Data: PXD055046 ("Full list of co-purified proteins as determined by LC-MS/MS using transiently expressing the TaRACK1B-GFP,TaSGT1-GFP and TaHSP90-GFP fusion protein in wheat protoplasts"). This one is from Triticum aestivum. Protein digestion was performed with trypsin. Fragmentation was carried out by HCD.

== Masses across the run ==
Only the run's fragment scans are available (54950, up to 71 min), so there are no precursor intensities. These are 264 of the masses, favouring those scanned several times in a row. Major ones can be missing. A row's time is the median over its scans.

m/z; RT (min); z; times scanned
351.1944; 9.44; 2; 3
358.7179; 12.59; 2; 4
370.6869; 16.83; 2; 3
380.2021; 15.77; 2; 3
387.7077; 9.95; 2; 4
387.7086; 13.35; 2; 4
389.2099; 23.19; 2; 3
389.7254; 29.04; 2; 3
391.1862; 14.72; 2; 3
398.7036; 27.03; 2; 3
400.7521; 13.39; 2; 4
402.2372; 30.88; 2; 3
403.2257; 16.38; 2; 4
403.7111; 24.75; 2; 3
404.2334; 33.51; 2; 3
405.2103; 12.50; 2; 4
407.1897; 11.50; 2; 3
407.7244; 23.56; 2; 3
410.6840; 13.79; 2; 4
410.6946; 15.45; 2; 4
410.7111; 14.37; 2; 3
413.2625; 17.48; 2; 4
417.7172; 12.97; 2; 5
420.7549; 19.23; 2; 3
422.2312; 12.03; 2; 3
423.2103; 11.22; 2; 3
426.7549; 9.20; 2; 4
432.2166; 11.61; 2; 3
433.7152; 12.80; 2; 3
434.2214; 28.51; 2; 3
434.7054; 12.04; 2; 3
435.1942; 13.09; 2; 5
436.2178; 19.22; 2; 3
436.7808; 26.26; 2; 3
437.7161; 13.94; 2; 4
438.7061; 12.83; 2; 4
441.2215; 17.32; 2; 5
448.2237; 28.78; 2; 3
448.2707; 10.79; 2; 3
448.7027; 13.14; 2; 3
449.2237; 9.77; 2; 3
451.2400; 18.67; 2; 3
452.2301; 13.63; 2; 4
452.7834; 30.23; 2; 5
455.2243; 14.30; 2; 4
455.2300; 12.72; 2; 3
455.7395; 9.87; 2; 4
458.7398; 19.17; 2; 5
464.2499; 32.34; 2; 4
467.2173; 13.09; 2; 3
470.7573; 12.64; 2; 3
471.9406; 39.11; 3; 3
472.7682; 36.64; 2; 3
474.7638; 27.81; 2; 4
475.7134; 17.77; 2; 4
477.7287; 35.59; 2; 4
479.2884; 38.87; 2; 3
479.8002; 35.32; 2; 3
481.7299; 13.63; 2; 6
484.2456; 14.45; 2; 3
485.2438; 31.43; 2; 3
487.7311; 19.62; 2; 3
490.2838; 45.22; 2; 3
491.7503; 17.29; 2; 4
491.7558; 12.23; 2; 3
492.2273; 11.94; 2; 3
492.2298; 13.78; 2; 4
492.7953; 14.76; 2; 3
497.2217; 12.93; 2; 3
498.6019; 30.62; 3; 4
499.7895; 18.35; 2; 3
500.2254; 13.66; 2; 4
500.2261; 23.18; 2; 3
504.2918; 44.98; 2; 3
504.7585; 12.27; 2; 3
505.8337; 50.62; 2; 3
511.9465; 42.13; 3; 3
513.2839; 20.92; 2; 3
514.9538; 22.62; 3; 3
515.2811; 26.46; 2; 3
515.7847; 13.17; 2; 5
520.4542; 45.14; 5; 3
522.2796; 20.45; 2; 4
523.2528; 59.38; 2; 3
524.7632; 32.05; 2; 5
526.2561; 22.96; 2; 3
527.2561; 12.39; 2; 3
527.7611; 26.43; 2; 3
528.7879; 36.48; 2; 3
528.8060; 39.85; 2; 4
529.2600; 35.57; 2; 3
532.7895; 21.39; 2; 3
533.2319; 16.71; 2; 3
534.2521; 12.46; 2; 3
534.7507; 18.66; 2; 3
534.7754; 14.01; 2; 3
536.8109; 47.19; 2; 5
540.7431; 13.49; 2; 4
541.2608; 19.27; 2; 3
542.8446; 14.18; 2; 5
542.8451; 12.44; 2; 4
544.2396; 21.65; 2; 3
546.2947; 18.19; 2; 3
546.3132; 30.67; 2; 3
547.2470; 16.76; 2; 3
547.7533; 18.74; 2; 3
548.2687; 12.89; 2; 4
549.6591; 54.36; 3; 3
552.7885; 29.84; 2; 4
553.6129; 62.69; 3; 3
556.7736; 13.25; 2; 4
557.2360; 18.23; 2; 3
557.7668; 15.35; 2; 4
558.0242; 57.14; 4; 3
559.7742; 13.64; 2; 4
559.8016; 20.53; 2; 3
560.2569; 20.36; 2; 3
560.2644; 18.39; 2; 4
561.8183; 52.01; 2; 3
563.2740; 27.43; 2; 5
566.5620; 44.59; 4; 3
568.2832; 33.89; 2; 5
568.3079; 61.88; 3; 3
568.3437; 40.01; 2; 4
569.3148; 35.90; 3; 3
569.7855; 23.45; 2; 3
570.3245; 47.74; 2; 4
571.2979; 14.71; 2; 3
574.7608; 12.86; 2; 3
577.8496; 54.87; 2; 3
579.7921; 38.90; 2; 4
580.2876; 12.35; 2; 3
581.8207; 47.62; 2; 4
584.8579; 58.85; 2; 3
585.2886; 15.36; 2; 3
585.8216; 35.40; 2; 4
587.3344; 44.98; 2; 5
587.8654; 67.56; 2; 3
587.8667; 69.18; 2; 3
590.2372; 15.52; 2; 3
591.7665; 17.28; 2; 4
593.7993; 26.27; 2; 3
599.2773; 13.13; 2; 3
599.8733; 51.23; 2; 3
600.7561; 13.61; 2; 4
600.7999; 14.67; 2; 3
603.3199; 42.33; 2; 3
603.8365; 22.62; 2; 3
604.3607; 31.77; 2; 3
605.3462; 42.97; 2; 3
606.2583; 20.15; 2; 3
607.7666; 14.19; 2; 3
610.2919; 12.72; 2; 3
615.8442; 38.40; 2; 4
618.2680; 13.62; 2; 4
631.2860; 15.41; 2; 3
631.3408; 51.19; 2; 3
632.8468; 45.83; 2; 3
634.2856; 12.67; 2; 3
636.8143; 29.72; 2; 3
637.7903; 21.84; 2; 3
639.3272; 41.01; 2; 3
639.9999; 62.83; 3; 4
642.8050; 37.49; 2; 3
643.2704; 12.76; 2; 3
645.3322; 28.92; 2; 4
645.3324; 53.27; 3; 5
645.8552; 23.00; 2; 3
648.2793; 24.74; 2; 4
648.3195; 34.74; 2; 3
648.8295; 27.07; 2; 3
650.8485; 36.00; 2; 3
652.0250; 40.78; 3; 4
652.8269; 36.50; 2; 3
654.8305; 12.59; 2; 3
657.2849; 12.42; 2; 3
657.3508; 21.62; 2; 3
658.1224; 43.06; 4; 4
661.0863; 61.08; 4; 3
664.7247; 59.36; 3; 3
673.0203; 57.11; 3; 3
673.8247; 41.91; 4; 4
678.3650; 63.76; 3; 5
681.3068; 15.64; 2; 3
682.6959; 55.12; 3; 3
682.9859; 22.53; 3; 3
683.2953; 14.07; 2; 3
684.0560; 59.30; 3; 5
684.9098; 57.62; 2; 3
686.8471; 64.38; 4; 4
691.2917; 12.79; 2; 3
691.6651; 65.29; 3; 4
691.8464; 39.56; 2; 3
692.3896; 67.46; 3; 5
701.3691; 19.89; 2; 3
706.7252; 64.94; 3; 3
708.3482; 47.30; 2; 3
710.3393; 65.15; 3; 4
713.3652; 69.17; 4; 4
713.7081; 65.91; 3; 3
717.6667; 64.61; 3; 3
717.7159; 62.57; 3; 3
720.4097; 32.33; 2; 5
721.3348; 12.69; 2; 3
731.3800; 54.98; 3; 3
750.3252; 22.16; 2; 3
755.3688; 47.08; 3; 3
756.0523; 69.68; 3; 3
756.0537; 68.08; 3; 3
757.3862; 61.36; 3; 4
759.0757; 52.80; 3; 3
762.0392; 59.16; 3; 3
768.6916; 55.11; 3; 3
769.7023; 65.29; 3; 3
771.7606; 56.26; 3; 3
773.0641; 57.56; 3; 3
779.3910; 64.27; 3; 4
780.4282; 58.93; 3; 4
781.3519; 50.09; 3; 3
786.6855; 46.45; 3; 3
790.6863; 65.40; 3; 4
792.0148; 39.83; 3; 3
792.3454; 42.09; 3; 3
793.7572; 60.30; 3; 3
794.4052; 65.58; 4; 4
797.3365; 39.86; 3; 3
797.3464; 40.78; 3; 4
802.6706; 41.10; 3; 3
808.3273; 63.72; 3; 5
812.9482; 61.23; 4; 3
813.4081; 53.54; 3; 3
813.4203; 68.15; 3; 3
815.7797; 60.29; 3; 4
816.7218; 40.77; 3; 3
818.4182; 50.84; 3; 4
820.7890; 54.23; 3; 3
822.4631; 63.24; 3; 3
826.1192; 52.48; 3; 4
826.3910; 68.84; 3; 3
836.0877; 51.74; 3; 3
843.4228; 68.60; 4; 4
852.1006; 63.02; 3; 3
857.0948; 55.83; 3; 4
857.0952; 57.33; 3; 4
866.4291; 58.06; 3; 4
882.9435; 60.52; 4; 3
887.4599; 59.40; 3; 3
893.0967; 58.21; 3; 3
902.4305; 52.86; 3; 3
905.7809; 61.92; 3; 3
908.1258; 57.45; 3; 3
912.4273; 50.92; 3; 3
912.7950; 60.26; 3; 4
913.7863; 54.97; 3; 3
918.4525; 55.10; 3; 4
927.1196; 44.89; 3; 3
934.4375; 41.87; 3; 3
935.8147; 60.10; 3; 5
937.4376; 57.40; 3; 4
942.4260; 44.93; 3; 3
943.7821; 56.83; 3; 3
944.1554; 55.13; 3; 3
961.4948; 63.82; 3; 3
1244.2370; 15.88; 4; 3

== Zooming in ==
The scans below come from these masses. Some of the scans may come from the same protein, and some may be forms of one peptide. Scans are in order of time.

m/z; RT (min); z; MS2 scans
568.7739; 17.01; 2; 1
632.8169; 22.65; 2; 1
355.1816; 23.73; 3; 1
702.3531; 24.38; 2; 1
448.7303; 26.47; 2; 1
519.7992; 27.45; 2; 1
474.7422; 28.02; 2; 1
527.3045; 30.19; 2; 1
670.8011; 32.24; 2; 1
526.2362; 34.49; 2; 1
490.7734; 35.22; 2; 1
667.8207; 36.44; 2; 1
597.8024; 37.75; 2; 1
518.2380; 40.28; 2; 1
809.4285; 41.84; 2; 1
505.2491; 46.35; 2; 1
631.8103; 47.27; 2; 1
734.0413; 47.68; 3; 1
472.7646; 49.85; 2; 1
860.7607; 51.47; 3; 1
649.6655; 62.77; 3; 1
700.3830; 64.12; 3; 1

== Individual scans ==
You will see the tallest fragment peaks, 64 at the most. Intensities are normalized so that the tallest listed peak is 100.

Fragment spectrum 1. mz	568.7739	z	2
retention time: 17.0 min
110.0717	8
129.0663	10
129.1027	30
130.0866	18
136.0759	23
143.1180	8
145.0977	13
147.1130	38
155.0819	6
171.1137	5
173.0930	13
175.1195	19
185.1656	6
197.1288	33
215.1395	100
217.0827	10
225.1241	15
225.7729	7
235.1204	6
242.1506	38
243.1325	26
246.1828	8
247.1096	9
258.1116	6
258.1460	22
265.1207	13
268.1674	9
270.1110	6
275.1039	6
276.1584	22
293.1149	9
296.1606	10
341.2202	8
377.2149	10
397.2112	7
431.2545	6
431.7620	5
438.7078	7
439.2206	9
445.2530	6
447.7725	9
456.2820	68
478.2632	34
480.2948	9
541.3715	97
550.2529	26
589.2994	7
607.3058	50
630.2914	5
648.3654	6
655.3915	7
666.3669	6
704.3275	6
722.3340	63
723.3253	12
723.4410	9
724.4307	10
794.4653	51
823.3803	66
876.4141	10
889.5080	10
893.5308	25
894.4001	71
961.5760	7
Best candidate: ELATDETTTR
ID confidence: confident
Interpreted peaks: 175.12 [y(1)]; 215.14 [a(2)]; 225.12 [b(2)-H2O]; 243.13 [b(2)]; 296.16 [b(3)-H2O]; 377.21 [y(3)]; 397.21 [b(4)-H2O]; 438.71 [y(8)-H2O++]; 478.26 [y(4)]; 589.30 [y(5)-H2O]; 607.31 [y(5)]; 704.33 [y(6)-H2O]; 722.33 [y(6)]; 823.38 [y(7)]; 876.41 [y(8)-H2O]
Likely also present: AGLVASRPHVK, 2+, precursor 567.84. Ions: 129.07 [b(2)]; 147.11 [y(1)]; 242.15 [b(3)]; 246.18 [y(2)]; 341.22 [b(4)]; 480.29 [y(4)]; 655.39 [b(7)]; 794.47 [y(7)]; 889.51 [b(9)]; 893.53 [y(8)]

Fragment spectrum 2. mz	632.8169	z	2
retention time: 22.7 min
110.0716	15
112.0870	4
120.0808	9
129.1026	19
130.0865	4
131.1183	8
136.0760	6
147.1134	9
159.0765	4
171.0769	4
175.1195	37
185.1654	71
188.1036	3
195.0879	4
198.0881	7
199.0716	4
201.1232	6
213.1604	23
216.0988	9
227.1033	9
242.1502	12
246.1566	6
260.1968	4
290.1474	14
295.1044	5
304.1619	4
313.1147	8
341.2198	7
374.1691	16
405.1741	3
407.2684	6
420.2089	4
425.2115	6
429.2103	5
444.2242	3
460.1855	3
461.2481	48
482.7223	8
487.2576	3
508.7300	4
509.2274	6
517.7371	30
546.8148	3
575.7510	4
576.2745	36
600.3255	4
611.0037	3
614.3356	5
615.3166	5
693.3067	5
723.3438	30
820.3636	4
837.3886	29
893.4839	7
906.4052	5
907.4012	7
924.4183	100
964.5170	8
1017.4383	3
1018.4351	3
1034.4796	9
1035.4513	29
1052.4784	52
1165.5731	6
Best candidate: VLQSNFDSQAR
ID confidence: confident
Interpreted peaks: 112.09 [imm(R-NH3)]; 120.08 [imm(F)]; 175.12 [y(1)]; 185.17 [a(2)]; 188.10 [int QS-CO]; 198.09 [int QS-H2O]; 213.16 [b(2)]; 216.10 [int QS]; 242.15 [int LQ]; 246.16 [y(2)]; 341.22 [b(3)]; 444.22 [y(4)-NH3]; 461.25 [y(4)]; 517.74 [y(9)-H2O++]; 576.27 [y(5)]; 723.34 [y(6)]; 820.36 [y(7)-NH3]; 837.39 [y(7)]; 906.41 [y(8)-H2O]; 907.40 [y(8)-NH3]; 924.42 [y(8)]; 1035.45 [y(9)-NH3]; 1052.48 [y(9)]; 1165.57 [y(10)]

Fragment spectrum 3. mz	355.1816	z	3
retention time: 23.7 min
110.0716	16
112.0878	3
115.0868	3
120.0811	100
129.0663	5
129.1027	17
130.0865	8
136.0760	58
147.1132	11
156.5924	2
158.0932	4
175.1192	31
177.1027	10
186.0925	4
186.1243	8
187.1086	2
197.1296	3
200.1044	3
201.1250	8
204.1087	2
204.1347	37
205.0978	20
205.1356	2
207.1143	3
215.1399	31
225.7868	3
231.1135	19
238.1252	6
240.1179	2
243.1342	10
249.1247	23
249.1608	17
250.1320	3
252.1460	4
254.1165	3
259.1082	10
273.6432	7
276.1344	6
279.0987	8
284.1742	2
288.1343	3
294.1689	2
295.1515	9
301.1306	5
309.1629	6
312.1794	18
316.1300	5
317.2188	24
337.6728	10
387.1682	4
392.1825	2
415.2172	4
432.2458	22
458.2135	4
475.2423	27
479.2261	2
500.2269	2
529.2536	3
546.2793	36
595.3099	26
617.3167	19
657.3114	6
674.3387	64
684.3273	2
Best candidate: LEFGAAYHR
ID confidence: confident
Interpreted peaks: 110.07 [imm(H)]; 112.09 [imm(R-NH3)]; 120.08 [imm(F)]; 129.07 [int GA]; 136.08 [imm(Y)]; 156.59 [y(2)++]; 158.09 [y(1)-NH3]; 175.12 [y(1)]; 177.10 [int FG-CO]; 200.10 [int GAA]; 205.10 [int FG]; 215.14 [a(2)]; 238.13 [y(3)++]; 243.13 [b(2)]; 273.64 [y(4)++]; 276.13 [int FGA]; 294.17 [y(2)-H2O]; 295.15 [y(2)-NH3]; 301.13 [int YH]; 309.16 [y(5)++]; 312.18 [y(2)]; 337.67 [y(6)++]; 458.21 [y(3)-NH3]; 475.24 [y(3)]; 529.25 [y(4)-NH3]; 546.28 [y(4)]; 617.32 [y(5)]; 657.31 [y(6)-NH3]; 674.34 [y(6)]

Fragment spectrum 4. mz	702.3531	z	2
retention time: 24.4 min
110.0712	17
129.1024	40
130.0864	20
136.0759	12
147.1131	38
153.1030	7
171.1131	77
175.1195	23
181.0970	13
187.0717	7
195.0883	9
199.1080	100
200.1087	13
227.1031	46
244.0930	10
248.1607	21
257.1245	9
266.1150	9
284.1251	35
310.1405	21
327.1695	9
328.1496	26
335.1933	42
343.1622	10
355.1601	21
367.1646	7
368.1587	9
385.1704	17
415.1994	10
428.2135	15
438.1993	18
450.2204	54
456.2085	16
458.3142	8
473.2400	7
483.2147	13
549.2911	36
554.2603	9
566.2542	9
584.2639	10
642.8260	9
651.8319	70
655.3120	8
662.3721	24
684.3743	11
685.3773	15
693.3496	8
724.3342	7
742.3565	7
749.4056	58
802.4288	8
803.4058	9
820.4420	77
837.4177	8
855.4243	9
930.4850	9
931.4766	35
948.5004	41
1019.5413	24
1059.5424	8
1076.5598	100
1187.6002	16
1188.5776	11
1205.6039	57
Best candidate: TPEGAQASLVDSTK
ID confidence: confident
Interpreted peaks: 129.10 [y(1)-H2O]; 130.09 [y(1)-NH3]; 147.11 [y(1)]; 171.11 [a(2)]; 181.10 [b(2)-H2O]; 187.07 [int EG]; 199.11 [b(2)]; 227.10 [int PE]; 248.16 [y(2)]; 257.12 [int GAQ]; 266.12 [int PEG-H2O]; 284.13 [int PEG]; 310.14 [b(3)-H2O]; 328.15 [b(3)]; 335.19 [y(3)]; 355.16 [int PEGA]; 367.16 [b(4)-H2O]; 385.17 [b(4)]; 428.21 [a(5)]; 438.20 [b(5)-H2O]; 450.22 [y(4)]; 456.21 [b(5)]; 549.29 [y(5)]; 554.26 [int PEGAQA]; 566.25 [b(6)-H2O]; 584.26 [b(6)]; 642.83 [y(13)-H2O++]; 651.83 [y(13)++]; 655.31 [b(7)]; 662.37 [y(6)]; 693.35 [precursor-H2O++]; 724.33 [b(8)-H2O]; 749.41 [y(7)]; 802.43 [y(8)-H2O]; 820.44 [y(8)]; 837.42 [b(9)-H2O]; 855.42 [b(9)]; 930.49 [y(9)-H2O]; 931.48 [y(9)-NH3]; 948.50 [y(9)]; 1019.54 [y(10)]; 1059.54 [y(11)-NH3]; 1076.56 [y(11)]; 1187.60 [y(12)-H2O]; 1188.58 [y(12)-NH3]; 1205.60 [y(12)]

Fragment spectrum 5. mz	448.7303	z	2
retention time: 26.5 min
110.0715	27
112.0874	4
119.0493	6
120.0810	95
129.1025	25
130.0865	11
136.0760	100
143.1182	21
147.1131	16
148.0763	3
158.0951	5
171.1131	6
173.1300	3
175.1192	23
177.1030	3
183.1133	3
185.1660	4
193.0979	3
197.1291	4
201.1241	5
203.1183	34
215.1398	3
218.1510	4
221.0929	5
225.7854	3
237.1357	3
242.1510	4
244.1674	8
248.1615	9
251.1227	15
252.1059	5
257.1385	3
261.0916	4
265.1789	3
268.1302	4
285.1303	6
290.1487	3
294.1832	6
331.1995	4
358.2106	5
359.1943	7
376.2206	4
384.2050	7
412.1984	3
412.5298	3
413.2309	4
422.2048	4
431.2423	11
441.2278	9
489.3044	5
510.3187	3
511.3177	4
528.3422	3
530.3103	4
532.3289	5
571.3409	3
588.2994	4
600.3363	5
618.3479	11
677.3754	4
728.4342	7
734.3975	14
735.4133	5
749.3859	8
Best candidate: FMEIQTK
ID confidence: confident
Interpreted peaks: 120.08 [imm(F)]; 129.10 [y(1)-H2O]; 130.09 [y(1)-NH3]; 147.11 [y(1)]; 248.16 [y(2)]; 251.12 [a(2)]; 358.21 [y(3)-H2O]; 359.19 [y(3)-NH3]; 376.22 [y(3)]; 489.30 [y(4)]; 600.34 [y(5)-H2O]; 618.35 [y(5)]; 749.39 [y(6)]

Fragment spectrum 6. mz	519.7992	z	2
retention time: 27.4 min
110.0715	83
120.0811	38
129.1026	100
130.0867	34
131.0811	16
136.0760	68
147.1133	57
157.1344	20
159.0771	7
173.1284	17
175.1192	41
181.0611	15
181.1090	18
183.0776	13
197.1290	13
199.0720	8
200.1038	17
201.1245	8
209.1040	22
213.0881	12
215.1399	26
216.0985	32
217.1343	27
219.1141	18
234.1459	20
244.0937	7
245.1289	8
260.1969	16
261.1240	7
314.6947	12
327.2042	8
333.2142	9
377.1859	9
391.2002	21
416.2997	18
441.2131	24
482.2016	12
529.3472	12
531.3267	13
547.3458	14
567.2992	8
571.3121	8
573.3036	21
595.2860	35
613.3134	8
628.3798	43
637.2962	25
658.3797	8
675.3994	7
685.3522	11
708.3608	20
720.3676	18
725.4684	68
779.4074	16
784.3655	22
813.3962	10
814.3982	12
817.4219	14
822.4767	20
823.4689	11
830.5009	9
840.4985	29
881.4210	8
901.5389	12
Best candidate: HADSALLALK
ID confidence: fairly confident
Interpreted peaks: 110.07 [imm(H)]; 129.10 [y(1)-H2O]; 130.09 [y(1)-NH3]; 147.11 [y(1)]; 181.11 [a(2)]; 209.10 [b(2)]; 260.20 [y(2)]; 482.20 [b(5)]; 595.29 [b(6)]; 779.41 [b(8)]; 830.50 [y(8)]; 901.54 [y(9)]
Likely also present: ALQHYAELPDIKR, 3+, precursor 518.62. Ions: 175.12 [y(1)]; 416.30 [y(3)]; 531.33 [y(4)]; 613.31 [b(5)]; 628.38 [y(5)]; 813.40 [b(7)]

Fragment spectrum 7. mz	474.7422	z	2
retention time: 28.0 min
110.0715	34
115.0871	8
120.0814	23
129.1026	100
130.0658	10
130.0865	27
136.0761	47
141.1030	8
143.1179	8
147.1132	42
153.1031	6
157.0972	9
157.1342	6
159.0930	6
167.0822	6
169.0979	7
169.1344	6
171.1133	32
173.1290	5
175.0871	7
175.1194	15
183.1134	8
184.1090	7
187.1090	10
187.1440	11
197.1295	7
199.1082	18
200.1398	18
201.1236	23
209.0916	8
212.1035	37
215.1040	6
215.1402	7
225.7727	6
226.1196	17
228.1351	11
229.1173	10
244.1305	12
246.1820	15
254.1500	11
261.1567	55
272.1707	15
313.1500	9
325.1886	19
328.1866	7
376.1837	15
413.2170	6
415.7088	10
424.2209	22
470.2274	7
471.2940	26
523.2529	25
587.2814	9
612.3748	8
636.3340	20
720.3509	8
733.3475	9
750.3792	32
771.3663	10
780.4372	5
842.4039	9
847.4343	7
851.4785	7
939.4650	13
Best candidate: TPNLFDNK
ID confidence: confident
Interpreted peaks: 120.08 [imm(F)]; 129.10 [y(1)-H2O]; 130.09 [y(1)-NH3]; 147.11 [y(1)]; 171.11 [a(2)]; 199.11 [b(2)]; 244.13 [y(2)-NH3]; 261.16 [y(2)]; 313.15 [b(3)]; 325.19 [int PNL]; 376.18 [y(3)]; 415.71 [y(7)-NH3++]; 424.22 [y(7)++]; 523.25 [y(4)]; 587.28 [int PNLFD]; 636.33 [y(5)]; 733.35 [y(6)-NH3]; 750.38 [y(6)]; 847.43 [y(7)]

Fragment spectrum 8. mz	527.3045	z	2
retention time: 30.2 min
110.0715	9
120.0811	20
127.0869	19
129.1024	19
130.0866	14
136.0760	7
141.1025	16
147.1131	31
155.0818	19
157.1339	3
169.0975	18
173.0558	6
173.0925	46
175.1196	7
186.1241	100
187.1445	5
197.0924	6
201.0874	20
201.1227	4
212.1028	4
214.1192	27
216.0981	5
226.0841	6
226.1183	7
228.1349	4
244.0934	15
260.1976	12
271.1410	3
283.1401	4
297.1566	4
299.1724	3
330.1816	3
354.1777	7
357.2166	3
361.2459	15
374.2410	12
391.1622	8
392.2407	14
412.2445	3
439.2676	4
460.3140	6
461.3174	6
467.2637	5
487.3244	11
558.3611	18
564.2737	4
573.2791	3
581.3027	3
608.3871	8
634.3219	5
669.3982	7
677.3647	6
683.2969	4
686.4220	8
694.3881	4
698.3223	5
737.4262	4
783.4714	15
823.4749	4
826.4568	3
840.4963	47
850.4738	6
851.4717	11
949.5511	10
Best candidate: NVGPQALNLK
ID confidence: confident
Interpreted peaks: 127.09 [int GP-CO]; 129.10 [y(1)-H2O]; 130.09 [y(1)-NH3]; 147.11 [y(1)]; 155.08 [int GP]; 186.12 [a(2)]; 197.09 [b(2)-NH3]; 214.12 [b(2)]; 226.12 [int PQ]; 228.13 [int LN]; 260.20 [y(2)]; 271.14 [b(3)]; 283.14 [int GPQ]; 297.16 [int PQA]; 299.17 [int ALN]; 354.18 [int GPQA]; 357.22 [y(3)-NH3]; 374.24 [y(3)]; 392.24 [y(7)++]; 487.32 [y(4)]; 558.36 [y(5)]; 669.40 [y(6)-NH3]; 686.42 [y(6)]; 783.47 [y(7)]; 823.47 [y(8)-NH3]; 840.50 [y(8)]

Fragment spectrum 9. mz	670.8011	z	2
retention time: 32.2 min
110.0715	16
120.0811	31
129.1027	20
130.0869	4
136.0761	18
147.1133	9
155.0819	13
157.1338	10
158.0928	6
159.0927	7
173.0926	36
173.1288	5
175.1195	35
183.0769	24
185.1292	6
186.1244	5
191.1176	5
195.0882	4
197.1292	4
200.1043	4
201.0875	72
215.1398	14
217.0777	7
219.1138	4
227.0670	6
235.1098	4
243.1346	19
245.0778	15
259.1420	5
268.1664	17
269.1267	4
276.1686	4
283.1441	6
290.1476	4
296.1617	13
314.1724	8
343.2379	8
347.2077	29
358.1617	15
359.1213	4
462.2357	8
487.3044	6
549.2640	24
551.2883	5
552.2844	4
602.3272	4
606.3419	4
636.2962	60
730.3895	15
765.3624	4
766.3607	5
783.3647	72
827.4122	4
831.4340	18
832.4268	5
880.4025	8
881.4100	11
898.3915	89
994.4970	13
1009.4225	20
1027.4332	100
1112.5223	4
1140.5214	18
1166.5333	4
Best candidate: EAIEDFSSDATR
ID confidence: confident
Interpreted peaks: 120.08 [imm(F)]; 157.13 [int AI-CO]; 158.09 [y(1)-NH3]; 173.09 [a(2)]; 175.12 [y(1)]; 183.08 [b(2)-H2O]; 185.13 [int AI]; 201.09 [b(2)]; 215.14 [int IE-CO]; 227.07 [int ED-H2O]; 235.11 [int FS]; 243.13 [int IE]; 245.08 [int ED]; 259.14 [y(2)-NH3]; 276.17 [y(2)]; 296.16 [b(3)-H2O]; 314.17 [b(3)]; 347.21 [y(3)]; 358.16 [int IED]; 462.24 [y(4)]; 549.26 [y(5)]; 636.30 [y(6)]; 783.36 [y(7)]; 898.39 [y(8)]; 1009.42 [y(9)-H2O]; 1027.43 [y(9)]; 1140.52 [y(10)]

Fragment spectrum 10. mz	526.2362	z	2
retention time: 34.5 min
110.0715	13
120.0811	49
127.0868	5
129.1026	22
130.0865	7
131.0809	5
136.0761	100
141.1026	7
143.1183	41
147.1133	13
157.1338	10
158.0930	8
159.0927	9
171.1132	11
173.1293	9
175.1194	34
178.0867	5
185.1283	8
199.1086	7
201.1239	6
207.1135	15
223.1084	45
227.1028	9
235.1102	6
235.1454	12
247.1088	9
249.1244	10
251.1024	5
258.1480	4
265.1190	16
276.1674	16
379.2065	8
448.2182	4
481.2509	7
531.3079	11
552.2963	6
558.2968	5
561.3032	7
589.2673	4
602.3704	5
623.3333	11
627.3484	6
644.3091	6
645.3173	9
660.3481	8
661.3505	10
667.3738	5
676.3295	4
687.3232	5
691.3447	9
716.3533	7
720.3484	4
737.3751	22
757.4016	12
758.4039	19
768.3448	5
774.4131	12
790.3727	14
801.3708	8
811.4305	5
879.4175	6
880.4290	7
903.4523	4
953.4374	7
Best candidate: SYNAFM(+15.99)FR
ID confidence: tentative
Could also be: SYNSFMFR - tentative
Different peptides fit this precursor.
Interpreted peaks (best match): 120.08 [imm(F)]; 136.08 [imm(Y)]; 158.09 [y(1)-NH3]; 175.12 [y(1)]; 223.11 [a(2)]; 251.10 [b(2)]; 552.30 [y(4)-CH4SO]; 623.33 [y(5)-CH4SO]; 687.32 [y(5)]; 737.38 [y(6)-CH4SO]; 801.37 [y(6)]

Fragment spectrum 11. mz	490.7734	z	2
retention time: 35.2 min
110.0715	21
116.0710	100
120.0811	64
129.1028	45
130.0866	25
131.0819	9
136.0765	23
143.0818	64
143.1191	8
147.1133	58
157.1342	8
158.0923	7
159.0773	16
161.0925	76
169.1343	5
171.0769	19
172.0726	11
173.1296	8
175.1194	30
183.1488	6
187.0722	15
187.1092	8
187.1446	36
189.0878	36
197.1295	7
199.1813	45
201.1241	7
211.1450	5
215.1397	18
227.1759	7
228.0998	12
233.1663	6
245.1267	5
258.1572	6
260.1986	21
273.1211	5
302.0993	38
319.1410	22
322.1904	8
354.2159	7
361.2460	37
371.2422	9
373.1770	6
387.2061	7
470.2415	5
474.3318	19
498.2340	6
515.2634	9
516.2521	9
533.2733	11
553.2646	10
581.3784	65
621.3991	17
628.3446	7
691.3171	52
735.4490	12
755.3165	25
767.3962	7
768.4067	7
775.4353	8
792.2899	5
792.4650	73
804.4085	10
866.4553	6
Best candidate: STGNFLTLK
ID confidence: confident
Interpreted peaks: 120.08 [imm(F)]; 129.10 [y(1)-H2O]; 130.09 [y(1)-NH3]; 147.11 [y(1)]; 161.09 [a(2)]; 171.08 [b(2)-H2O]; 189.09 [b(2)]; 228.10 [b(3)-H2O]; 260.20 [y(2)]; 273.12 [int TGN]; 319.14 [int GNF]; 361.25 [y(3)]; 474.33 [y(4)]; 621.40 [y(5)]; 735.45 [y(6)]; 775.44 [y(7)-NH3]; 792.47 [y(7)]

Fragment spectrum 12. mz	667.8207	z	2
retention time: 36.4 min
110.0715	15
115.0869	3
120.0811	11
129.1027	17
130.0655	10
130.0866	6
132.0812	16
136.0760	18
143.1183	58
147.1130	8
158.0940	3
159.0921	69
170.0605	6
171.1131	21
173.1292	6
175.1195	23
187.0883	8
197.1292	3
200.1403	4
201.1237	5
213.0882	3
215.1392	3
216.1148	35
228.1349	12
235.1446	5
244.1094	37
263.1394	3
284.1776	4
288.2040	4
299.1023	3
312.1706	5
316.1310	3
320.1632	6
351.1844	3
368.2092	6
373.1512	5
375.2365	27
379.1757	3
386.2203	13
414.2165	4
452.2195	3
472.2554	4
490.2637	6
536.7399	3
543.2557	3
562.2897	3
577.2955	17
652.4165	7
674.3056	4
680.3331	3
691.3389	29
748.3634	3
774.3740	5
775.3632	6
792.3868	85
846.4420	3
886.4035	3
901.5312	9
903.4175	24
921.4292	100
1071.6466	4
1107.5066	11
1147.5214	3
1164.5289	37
Best candidate: GLGWETNSDSLR
ID confidence: confident
Interpreted peaks: 143.12 [a(2)]; 158.09 [y(1)-NH3]; 159.09 [imm(W)]; 171.11 [b(2)]; 173.13 [int SL-CO]; 175.12 [y(1)]; 200.14 [a(3)]; 201.12 [int SL]; 216.11 [int GW-CO]; 228.13 [b(3)]; 244.11 [int GW]; 288.20 [y(2)]; 316.13 [int WE]; 373.15 [int GWE]; 375.24 [y(3)]; 386.22 [a(4)]; 414.22 [b(4)]; 472.26 [y(4)-H2O]; 490.26 [y(4)]; 543.26 [b(5)]; 577.30 [y(5)]; 674.31 [y(6)-NH3]; 691.34 [y(6)]; 774.37 [y(7)-H2O]; 775.36 [y(7)-NH3]; 792.39 [y(7)]; 903.42 [y(8)-H2O]; 921.43 [y(8)]; 1107.51 [y(9)]; 1164.53 [y(10)]

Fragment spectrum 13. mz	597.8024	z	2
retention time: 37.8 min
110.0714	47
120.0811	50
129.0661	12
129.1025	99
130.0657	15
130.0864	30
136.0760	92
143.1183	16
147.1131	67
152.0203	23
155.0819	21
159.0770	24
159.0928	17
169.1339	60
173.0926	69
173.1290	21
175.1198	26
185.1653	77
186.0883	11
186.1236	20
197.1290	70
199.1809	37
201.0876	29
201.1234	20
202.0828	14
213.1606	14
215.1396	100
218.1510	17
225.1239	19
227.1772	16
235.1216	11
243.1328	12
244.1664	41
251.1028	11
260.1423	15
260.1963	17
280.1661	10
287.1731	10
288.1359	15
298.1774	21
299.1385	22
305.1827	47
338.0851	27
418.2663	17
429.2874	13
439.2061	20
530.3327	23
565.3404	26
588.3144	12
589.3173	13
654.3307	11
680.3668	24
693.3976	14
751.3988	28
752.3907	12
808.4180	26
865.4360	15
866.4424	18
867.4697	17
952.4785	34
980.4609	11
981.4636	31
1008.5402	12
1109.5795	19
Best candidate: ELSNADFLSAK
ID confidence: confident
Interpreted peaks: 120.08 [imm(F)]; 129.10 [y(1)-H2O]; 130.09 [y(1)-NH3]; 147.11 [y(1)]; 201.12 [y(2)-NH3]; 215.14 [a(2)]; 218.15 [y(2)]; 225.12 [b(2)-H2O]; 243.13 [b(2)]; 287.17 [y(3)-H2O]; 305.18 [y(3)]; 418.27 [y(4)]; 565.34 [y(5)]; 680.37 [y(6)]; 751.40 [y(7)]; 865.44 [y(8)]; 952.48 [y(9)]
Likely also present: AEPVTWTSLDYTGKPK, 3+, precursor 598.31. Ions: 201.09 [b(2)]; 244.17 [y(2)]; 530.33 [y(5)]; 693.40 [y(6)]; 808.42 [y(7)]; 1008.54 [y(9)]; 1109.58 [y(10)]

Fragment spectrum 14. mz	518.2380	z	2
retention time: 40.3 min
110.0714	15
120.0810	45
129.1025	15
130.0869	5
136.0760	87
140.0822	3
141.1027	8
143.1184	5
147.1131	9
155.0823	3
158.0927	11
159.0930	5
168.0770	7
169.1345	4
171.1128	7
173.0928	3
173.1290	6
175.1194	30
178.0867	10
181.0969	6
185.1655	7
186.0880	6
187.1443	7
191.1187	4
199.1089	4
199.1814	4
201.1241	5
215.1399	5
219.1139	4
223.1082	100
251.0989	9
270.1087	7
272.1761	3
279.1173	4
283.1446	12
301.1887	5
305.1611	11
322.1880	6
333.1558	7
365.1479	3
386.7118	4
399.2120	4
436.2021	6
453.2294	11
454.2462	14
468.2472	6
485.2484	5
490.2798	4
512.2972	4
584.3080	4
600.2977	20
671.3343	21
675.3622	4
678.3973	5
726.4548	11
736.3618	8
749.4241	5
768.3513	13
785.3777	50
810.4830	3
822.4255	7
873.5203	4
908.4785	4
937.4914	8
Best candidate: SYNAFMFR
ID confidence: confident
Interpreted peaks: 120.08 [imm(F)]; 136.08 [imm(Y)]; 158.09 [y(1)-NH3]; 175.12 [y(1)]; 186.09 [int NA]; 191.12 [int AF-CO]; 219.11 [int AF]; 223.11 [a(2)]; 279.12 [int FM]; 305.16 [y(2)-NH3]; 322.19 [y(2)]; 333.16 [int NAF]; 365.15 [b(3)]; 436.20 [y(3)-NH3]; 453.23 [y(3)]; 600.30 [y(4)]; 671.33 [y(5)]; 768.35 [y(6)-NH3]; 785.38 [y(6)]

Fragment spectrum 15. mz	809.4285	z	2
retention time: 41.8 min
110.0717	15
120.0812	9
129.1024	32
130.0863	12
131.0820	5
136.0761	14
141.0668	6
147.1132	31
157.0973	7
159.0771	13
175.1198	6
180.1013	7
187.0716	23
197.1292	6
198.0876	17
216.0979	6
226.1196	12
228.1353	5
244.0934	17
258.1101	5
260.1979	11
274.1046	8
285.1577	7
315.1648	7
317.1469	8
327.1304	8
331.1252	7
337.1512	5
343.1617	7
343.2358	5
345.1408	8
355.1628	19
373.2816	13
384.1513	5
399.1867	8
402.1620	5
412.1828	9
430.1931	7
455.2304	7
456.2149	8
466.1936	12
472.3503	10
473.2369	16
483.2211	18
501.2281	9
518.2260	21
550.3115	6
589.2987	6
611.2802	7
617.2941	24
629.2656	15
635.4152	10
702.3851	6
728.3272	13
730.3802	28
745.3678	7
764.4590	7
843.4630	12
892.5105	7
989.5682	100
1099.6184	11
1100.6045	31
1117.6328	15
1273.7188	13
Best candidate: ASGEGVQPQEYVLIK
ID confidence: confident
Interpreted peaks: 129.10 [y(1)-H2O]; 130.09 [y(1)-NH3]; 131.08 [a(2)]; 136.08 [imm(Y)]; 141.07 [b(2)-H2O]; 147.11 [y(1)]; 157.10 [int GV]; 159.08 [b(2)]; 187.07 [int GE]; 198.09 [b(3)-H2O]; 216.10 [b(3)]; 226.12 [int QP]; 228.14 [int VQ]; 244.09 [int GEG]; 258.11 [int QE]; 260.20 [y(2)]; 274.10 [int SGE]; 285.16 [int GVQ]; 317.15 [a(4)]; 327.13 [b(4)-H2O]; 331.13 [int SGEG]; 337.15 [int PQE-H2O]; 343.16 [int GEGV]; 345.14 [b(4)]; 355.16 [int PQE]; 373.28 [y(3)]; 384.15 [b(5)-H2O]; 402.16 [b(5)]; 472.35 [y(4)]; 473.24 [a(6)]; 483.22 [b(6)-H2O]; 501.23 [b(6)]; 518.23 [int PQEY]; 550.31 [y(9)-H2O++]; 611.28 [b(7)-H2O]; 617.29 [int PQEYV]; 635.42 [y(5)]; 730.38 [int PQEYVL]; 764.46 [y(6)]; 892.51 [y(7)]; 989.57 [y(8)]; 1099.62 [y(9)-H2O]; 1100.60 [y(9)-NH3]; 1117.63 [y(9)]; 1273.72 [y(11)]

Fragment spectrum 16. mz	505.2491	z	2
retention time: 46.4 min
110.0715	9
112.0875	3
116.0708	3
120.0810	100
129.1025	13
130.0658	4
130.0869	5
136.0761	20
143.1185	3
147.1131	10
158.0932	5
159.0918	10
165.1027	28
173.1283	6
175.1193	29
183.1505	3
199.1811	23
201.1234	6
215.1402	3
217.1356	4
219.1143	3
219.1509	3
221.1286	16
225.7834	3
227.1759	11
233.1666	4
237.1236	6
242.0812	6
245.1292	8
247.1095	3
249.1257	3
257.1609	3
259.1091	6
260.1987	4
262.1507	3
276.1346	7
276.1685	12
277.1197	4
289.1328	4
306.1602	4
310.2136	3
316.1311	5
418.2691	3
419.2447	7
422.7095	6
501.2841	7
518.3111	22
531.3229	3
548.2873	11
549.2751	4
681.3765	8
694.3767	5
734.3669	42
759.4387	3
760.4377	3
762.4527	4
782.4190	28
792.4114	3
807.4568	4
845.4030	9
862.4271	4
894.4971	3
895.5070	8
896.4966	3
Best candidate: FQWEIMR
ID confidence: fairly confident
Interpreted peaks: 112.09 [imm(R-NH3)]; 120.08 [imm(F)]; 158.09 [y(1)-NH3]; 159.09 [imm(W)]; 175.12 [y(1)]; 259.11 [b(2)-NH3]; 276.13 [b(2)]; 289.13 [y(2)-NH3]; 306.16 [y(2)]; 316.13 [int WE]; 419.24 [y(3)]; 422.71 [y(6)-H2O++]; 548.29 [y(4)]; 734.37 [y(5)]; 845.40 [y(6)-NH3]; 862.43 [y(6)]

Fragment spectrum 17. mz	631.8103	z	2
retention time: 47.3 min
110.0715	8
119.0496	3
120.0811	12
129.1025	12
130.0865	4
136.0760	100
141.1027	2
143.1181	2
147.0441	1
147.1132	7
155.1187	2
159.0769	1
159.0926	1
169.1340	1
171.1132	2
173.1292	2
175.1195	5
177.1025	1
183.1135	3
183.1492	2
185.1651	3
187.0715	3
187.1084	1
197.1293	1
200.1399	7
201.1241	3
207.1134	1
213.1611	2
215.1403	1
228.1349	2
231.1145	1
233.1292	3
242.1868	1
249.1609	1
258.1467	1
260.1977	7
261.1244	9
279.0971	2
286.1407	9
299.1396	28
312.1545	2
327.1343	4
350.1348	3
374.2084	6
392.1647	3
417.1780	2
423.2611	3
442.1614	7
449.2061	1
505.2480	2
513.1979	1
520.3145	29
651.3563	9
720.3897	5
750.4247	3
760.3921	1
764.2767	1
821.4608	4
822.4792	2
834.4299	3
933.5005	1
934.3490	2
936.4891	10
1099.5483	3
Best candidate: YYDAVMPYLK
ID confidence: confident
Interpreted peaks: 129.10 [y(1)-H2O]; 130.09 [y(1)-NH3]; 136.08 [imm(Y)]; 143.12 [int AV-CO]; 147.11 [y(1)]; 159.08 [int DA-CO]; 171.11 [int AV]; 187.07 [int DA]; 231.11 [int VM]; 233.13 [int PY-CO]; 242.19 [y(2)-H2O]; 260.20 [y(2)]; 261.12 [int PY]; 279.10 [int YD]; 286.14 [int DAV]; 299.14 [a(2)]; 327.13 [b(2)]; 350.13 [int YDA]; 374.21 [int PYL]; 392.16 [int MPY]; 417.18 [int DAVM]; 423.26 [y(3)]; 442.16 [b(3)]; 449.21 [int YDAV]; 505.25 [int MPYL]; 513.20 [b(4)]; 520.31 [y(4)]; 651.36 [y(5)]; 750.42 [y(6)]; 821.46 [y(7)]; 936.49 [y(8)]; 1099.55 [y(9)]

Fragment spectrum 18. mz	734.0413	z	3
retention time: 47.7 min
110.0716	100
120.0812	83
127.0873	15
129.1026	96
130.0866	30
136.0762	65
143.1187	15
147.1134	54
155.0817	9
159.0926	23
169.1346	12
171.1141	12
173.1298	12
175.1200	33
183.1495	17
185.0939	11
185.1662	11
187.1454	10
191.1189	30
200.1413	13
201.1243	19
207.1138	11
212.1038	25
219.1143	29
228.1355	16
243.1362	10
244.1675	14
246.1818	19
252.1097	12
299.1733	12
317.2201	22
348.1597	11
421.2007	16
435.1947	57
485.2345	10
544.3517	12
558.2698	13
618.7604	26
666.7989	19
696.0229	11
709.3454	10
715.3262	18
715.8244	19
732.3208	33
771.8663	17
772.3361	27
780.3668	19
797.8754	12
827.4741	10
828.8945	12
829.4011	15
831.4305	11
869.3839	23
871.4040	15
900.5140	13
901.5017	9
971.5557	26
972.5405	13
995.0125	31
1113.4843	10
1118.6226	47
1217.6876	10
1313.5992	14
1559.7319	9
Best candidate: GGPPSTYADHVFANEINIAVK
ID confidence: confident
Interpreted peaks: 110.07 [imm(H)]; 120.08 [imm(F)]; 129.10 [y(1)-H2O]; 130.09 [y(1)-NH3]; 136.08 [imm(Y)]; 147.11 [y(1)]; 212.10 [b(3)]; 246.18 [y(2)]; 299.17 [int NIA]; 317.22 [y(3)]; 544.35 [y(5)]; 696.02 [y(19)+++]; 828.89 [b(16)++]; 829.40 [b(16)++ iso1]; 900.51 [y(8)]; 971.56 [y(9)]; 995.01 [y(18)++]; 1118.62 [y(10)]; 1217.69 [y(11)]

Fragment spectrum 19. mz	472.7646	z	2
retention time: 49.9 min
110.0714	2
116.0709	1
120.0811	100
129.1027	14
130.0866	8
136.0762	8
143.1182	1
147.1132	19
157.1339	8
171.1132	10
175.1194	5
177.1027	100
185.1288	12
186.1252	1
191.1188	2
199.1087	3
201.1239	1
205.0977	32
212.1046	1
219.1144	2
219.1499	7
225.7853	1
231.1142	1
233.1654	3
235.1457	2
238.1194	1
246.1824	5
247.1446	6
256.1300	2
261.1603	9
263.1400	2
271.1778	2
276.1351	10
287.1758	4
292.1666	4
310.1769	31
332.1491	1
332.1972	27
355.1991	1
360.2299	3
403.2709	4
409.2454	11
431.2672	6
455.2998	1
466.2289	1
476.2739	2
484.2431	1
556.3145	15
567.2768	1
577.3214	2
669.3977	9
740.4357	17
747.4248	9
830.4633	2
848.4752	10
Best candidate: GFALFVYK
ID confidence: confident
Interpreted peaks: 120.08 [imm(F)]; 129.10 [y(1)-H2O]; 130.09 [y(1)-NH3]; 136.08 [imm(Y)]; 147.11 [y(1)]; 157.13 [int AL-CO]; 177.10 [a(2)]; 185.13 [int AL]; 191.12 [int FA-CO]; 205.10 [b(2)]; 219.11 [int FA]; 219.15 [int FV-CO]; 233.17 [int LF-CO]; 235.15 [int VY-CO]; 247.14 [int FV]; 261.16 [int LF]; 263.14 [int VY]; 276.14 [b(3)]; 292.17 [y(2)-H2O]; 310.18 [y(2)]; 332.20 [int FAL]; 360.23 [int LFV]; 409.25 [y(3)]; 431.27 [int ALFV]; 556.31 [y(4)]; 669.40 [y(5)]; 740.44 [y(6)]

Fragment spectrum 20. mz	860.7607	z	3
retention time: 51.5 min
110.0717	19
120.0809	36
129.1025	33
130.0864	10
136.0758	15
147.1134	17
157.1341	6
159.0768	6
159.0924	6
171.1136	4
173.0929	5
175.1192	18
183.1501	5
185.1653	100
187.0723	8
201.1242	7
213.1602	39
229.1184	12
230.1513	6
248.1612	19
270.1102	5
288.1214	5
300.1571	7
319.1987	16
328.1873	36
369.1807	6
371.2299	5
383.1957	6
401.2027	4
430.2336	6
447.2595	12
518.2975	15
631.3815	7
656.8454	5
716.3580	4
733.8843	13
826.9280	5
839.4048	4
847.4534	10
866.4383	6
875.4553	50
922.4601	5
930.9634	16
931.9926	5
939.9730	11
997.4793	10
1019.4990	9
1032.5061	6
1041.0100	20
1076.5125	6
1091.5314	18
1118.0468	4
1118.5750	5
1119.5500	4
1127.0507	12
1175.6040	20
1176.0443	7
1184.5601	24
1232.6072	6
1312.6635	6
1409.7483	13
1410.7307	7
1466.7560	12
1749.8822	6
Best candidate: VLDATSDEPWGPHGSALSELAQATK
ID confidence: confident
Interpreted peaks: 110.07 [imm(H)]; 129.10 [y(1)-H2O]; 130.09 [y(1)-NH3]; 147.11 [y(1)]; 159.08 [int SA]; 159.09 [imm(W)]; 173.09 [int AT]; 185.17 [a(2)]; 187.07 [int DA]; 201.12 [int LS]; 213.16 [b(2)]; 229.12 [int LD]; 230.15 [y(2)-H2O]; 248.16 [y(2)]; 270.11 [int DAT-H2O]; 288.12 [int DAT]; 300.16 [int LDA]; 319.20 [y(3)]; 328.19 [b(3)]; 401.20 [int LDAT]; 430.23 [y(4)-NH3]; 447.26 [y(4)]; 518.30 [y(5)]; 631.38 [y(6)]; 656.85 [y(13)++]; 733.88 [y(15)++]; 826.93 [y(16)++]; 847.45 [y(8)]; 866.44 [y(17)-H2O++]; 875.46 [y(17)++]; 930.96 [y(18)-H2O++]; 939.97 [y(18)++]; 997.48 [y(19)++]; 1032.51 [y(20)-NH3++]; 1041.01 [y(20)++]; 1091.53 [y(21)++]; 1118.05 [y(22)-H2O++]; 1127.05 [y(22)++]; 1175.60 [y(12)]; 1176.04 [y(23)-NH3++]; 1184.56 [y(23)++]; 1232.61 [y(24)-NH3++]; 1312.66 [y(13)]; 1409.75 [y(14)]; 1466.76 [y(15)]; 1749.88 [y(17)]

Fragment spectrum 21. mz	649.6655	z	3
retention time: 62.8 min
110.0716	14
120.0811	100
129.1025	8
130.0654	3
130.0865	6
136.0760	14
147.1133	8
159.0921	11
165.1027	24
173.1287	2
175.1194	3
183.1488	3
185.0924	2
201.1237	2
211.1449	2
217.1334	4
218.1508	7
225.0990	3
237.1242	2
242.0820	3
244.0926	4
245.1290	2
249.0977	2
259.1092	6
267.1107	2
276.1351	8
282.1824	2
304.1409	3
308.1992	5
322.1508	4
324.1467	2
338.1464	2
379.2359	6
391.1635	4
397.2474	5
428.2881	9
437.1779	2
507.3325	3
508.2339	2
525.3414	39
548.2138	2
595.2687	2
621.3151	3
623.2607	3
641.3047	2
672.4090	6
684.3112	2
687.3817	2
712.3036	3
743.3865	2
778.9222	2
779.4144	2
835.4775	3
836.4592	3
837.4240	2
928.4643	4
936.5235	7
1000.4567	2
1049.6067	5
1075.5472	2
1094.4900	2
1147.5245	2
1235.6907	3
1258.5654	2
Best candidate: FQDPSHWLTYFPPLAK
ID confidence: confident
Interpreted peaks: 110.07 [imm(H)]; 120.08 [imm(F)]; 129.10 [y(1)-H2O]; 130.09 [y(1)-NH3]; 136.08 [imm(Y)]; 147.11 [y(1)]; 159.09 [imm(W)]; 183.15 [int PL-CO]; 185.09 [int PS]; 201.12 [y(2)-NH3]; 211.14 [int PL]; 217.13 [int FP-CO]; 218.15 [y(2)]; 225.10 [int SH]; 244.09 [int QD]; 245.13 [int FP]; 259.11 [b(2)-NH3]; 276.14 [b(2)]; 282.18 [int PLA]; 304.14 [int PSH-H2O]; 308.20 [int PPL]; 322.15 [int PSH]; 324.15 [int HW]; 379.24 [int PPLA]; 391.16 [b(3)]; 428.29 [y(4)]; 437.18 [int DPSH]; 508.23 [int PSHW]; 525.34 [y(5)]; 621.32 [int PSHWL]; 672.41 [y(6)]; 684.31 [a(6)]; 712.30 [b(6)]; 778.92 [y(13)++]; 835.48 [y(7)]; 936.52 [y(8)]; 1049.61 [y(9)]; 1235.69 [y(10)]; 1258.57 [b(10)-NH3]

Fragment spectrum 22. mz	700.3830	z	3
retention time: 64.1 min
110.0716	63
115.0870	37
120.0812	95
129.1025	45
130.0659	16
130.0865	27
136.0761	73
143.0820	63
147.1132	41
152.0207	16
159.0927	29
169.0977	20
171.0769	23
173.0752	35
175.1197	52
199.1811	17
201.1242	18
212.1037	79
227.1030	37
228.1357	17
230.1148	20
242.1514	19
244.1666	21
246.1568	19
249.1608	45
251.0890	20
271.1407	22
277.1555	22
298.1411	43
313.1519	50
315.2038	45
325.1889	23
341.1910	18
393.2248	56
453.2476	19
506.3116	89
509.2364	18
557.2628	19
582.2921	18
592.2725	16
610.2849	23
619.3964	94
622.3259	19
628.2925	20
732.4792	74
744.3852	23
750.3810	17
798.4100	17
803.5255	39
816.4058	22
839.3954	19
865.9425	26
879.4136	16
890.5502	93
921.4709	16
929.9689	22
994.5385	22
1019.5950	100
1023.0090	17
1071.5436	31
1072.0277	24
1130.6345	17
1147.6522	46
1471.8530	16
Best candidate: AASTPEAPNLQESALLIFAR
ID confidence: fairly confident
Interpreted peaks: 115.09 [a(2)]; 120.08 [imm(F)]; 143.08 [b(2)]; 169.10 [int AP]; 175.12 [y(1)]; 212.10 [b(3)-H2O]; 227.10 [int PE]; 228.14 [int NL]; 230.11 [b(3)]; 242.15 [int LQ]; 246.16 [y(2)]; 298.14 [int PEA]; 313.15 [b(4)-H2O]; 325.19 [int PNL]; 393.22 [y(3)]; 453.25 [int PNLQ]; 506.31 [y(4)]; 509.24 [int PEAPN]; 557.26 [b(6)]; 582.29 [int PNLQE]; 610.28 [b(7)-H2O]; 619.40 [y(5)]; 622.33 [int PEAPNL]; 628.29 [b(7)]; 732.48 [y(6)]; 803.53 [y(7)]; 839.40 [b(9)]; 890.55 [y(8)]; 1019.60 [y(9)]; 1130.63 [y(10)-NH3]; 1147.65 [y(10)]

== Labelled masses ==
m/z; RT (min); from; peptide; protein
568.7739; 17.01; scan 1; ELATDETTTR; Importin N-terminal domain-containing protein (A0A3B6C600)
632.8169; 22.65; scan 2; VLQSNFDSQAR; leucine--tRNA ligase (A0A7H4LDS9)
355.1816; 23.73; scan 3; LEFGAAYHR; leucine--tRNA ligase (A0A7H4LDS9)
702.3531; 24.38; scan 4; TPEGAQASLVDSTK; RRM domain-containing protein (A0A9R1JUA8)
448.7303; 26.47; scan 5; FMEIQTK; a variant or close relative of leucine--tRNA ligase (A0A7H4LDS9)
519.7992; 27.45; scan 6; HADSALLALK; RRM domain-containing protein (A0A9R1JUA8)
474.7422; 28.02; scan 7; TPNLFDNK; -
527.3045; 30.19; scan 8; NVGPQALNLK; leucine--tRNA ligase (A0A7H4LDS9)
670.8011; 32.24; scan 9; EAIEDFSSDATR; leucine--tRNA ligase (A0A7H4LDS9)
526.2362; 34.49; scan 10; SYNAFM(+15.99)FR (only a guess); leucine--tRNA ligase (A0A7H4LDS9), if the peptide is right
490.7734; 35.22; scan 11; STGNFLTLK; a variant or close relative of leucine--tRNA ligase (A0A7H4LDS9)
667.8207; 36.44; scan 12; GLGWETNSDSLR; RRM domain-containing protein (A0A9R1JUA8)
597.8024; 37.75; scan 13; ELSNADFLSAK; Protein argonaute 2 (A0A9R1E457)
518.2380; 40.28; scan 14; SYNAFMFR; leucine--tRNA ligase (A0A7H4LDS9)
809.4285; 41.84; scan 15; ASGEGVQPQEYVLIK; leucine--tRNA ligase (A0A7H4LDS9)
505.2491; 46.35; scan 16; FQWEIMR; leucine--tRNA ligase (A0A7H4LDS9)
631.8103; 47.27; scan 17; YYDAVMPYLK; Importin N-terminal domain-containing protein (A0A3B6C600)
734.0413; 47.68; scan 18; GGPPSTYADHVFANEINIAVK; leucine--tRNA ligase (A0A7H4LDS9)
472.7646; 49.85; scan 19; GFALFVYK; RRM domain-containing protein (A0A9R1JUA8)
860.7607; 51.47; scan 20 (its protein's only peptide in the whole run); VLDATSDEPWGPHGSALSELAQATK; ENTH domain-containing protein (A0A9R1E4P9) (rests on one peptide)
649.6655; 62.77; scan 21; FQDPSHWLTYFPPLAK; leucine--tRNA ligase (A0A7H4LDS9)
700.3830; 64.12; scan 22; AASTPEAPNLQESALLIFAR; Importin N-terminal domain-containing protein (A0A3B6C600)

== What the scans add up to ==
- Scans 1, 17 and 22: 3 peptides of Importin N-terminal domain-containing protein (LOC123188091, A0A3B6C600). These scans cover residues 158-177, 549-558 and 1076-1085 of its 1123 residues.
- Scans 2, 3, 5, 8, 9, 11, 14, 15, 16, 18 and 21: 11 peptides of leucine--tRNA ligase (CAMPLR22A2D_LOCUS1367, A0A7H4LDS9) or of its close relatives. Scan 10 may belong here too.
- Scans 4, 6, 12 and 19: 4 peptides of RRM domain-containing protein (LOC123070113, A0A9R1JUA8). These scans cover residues 81-92, 125-134 and 218-239 of its 440 residues.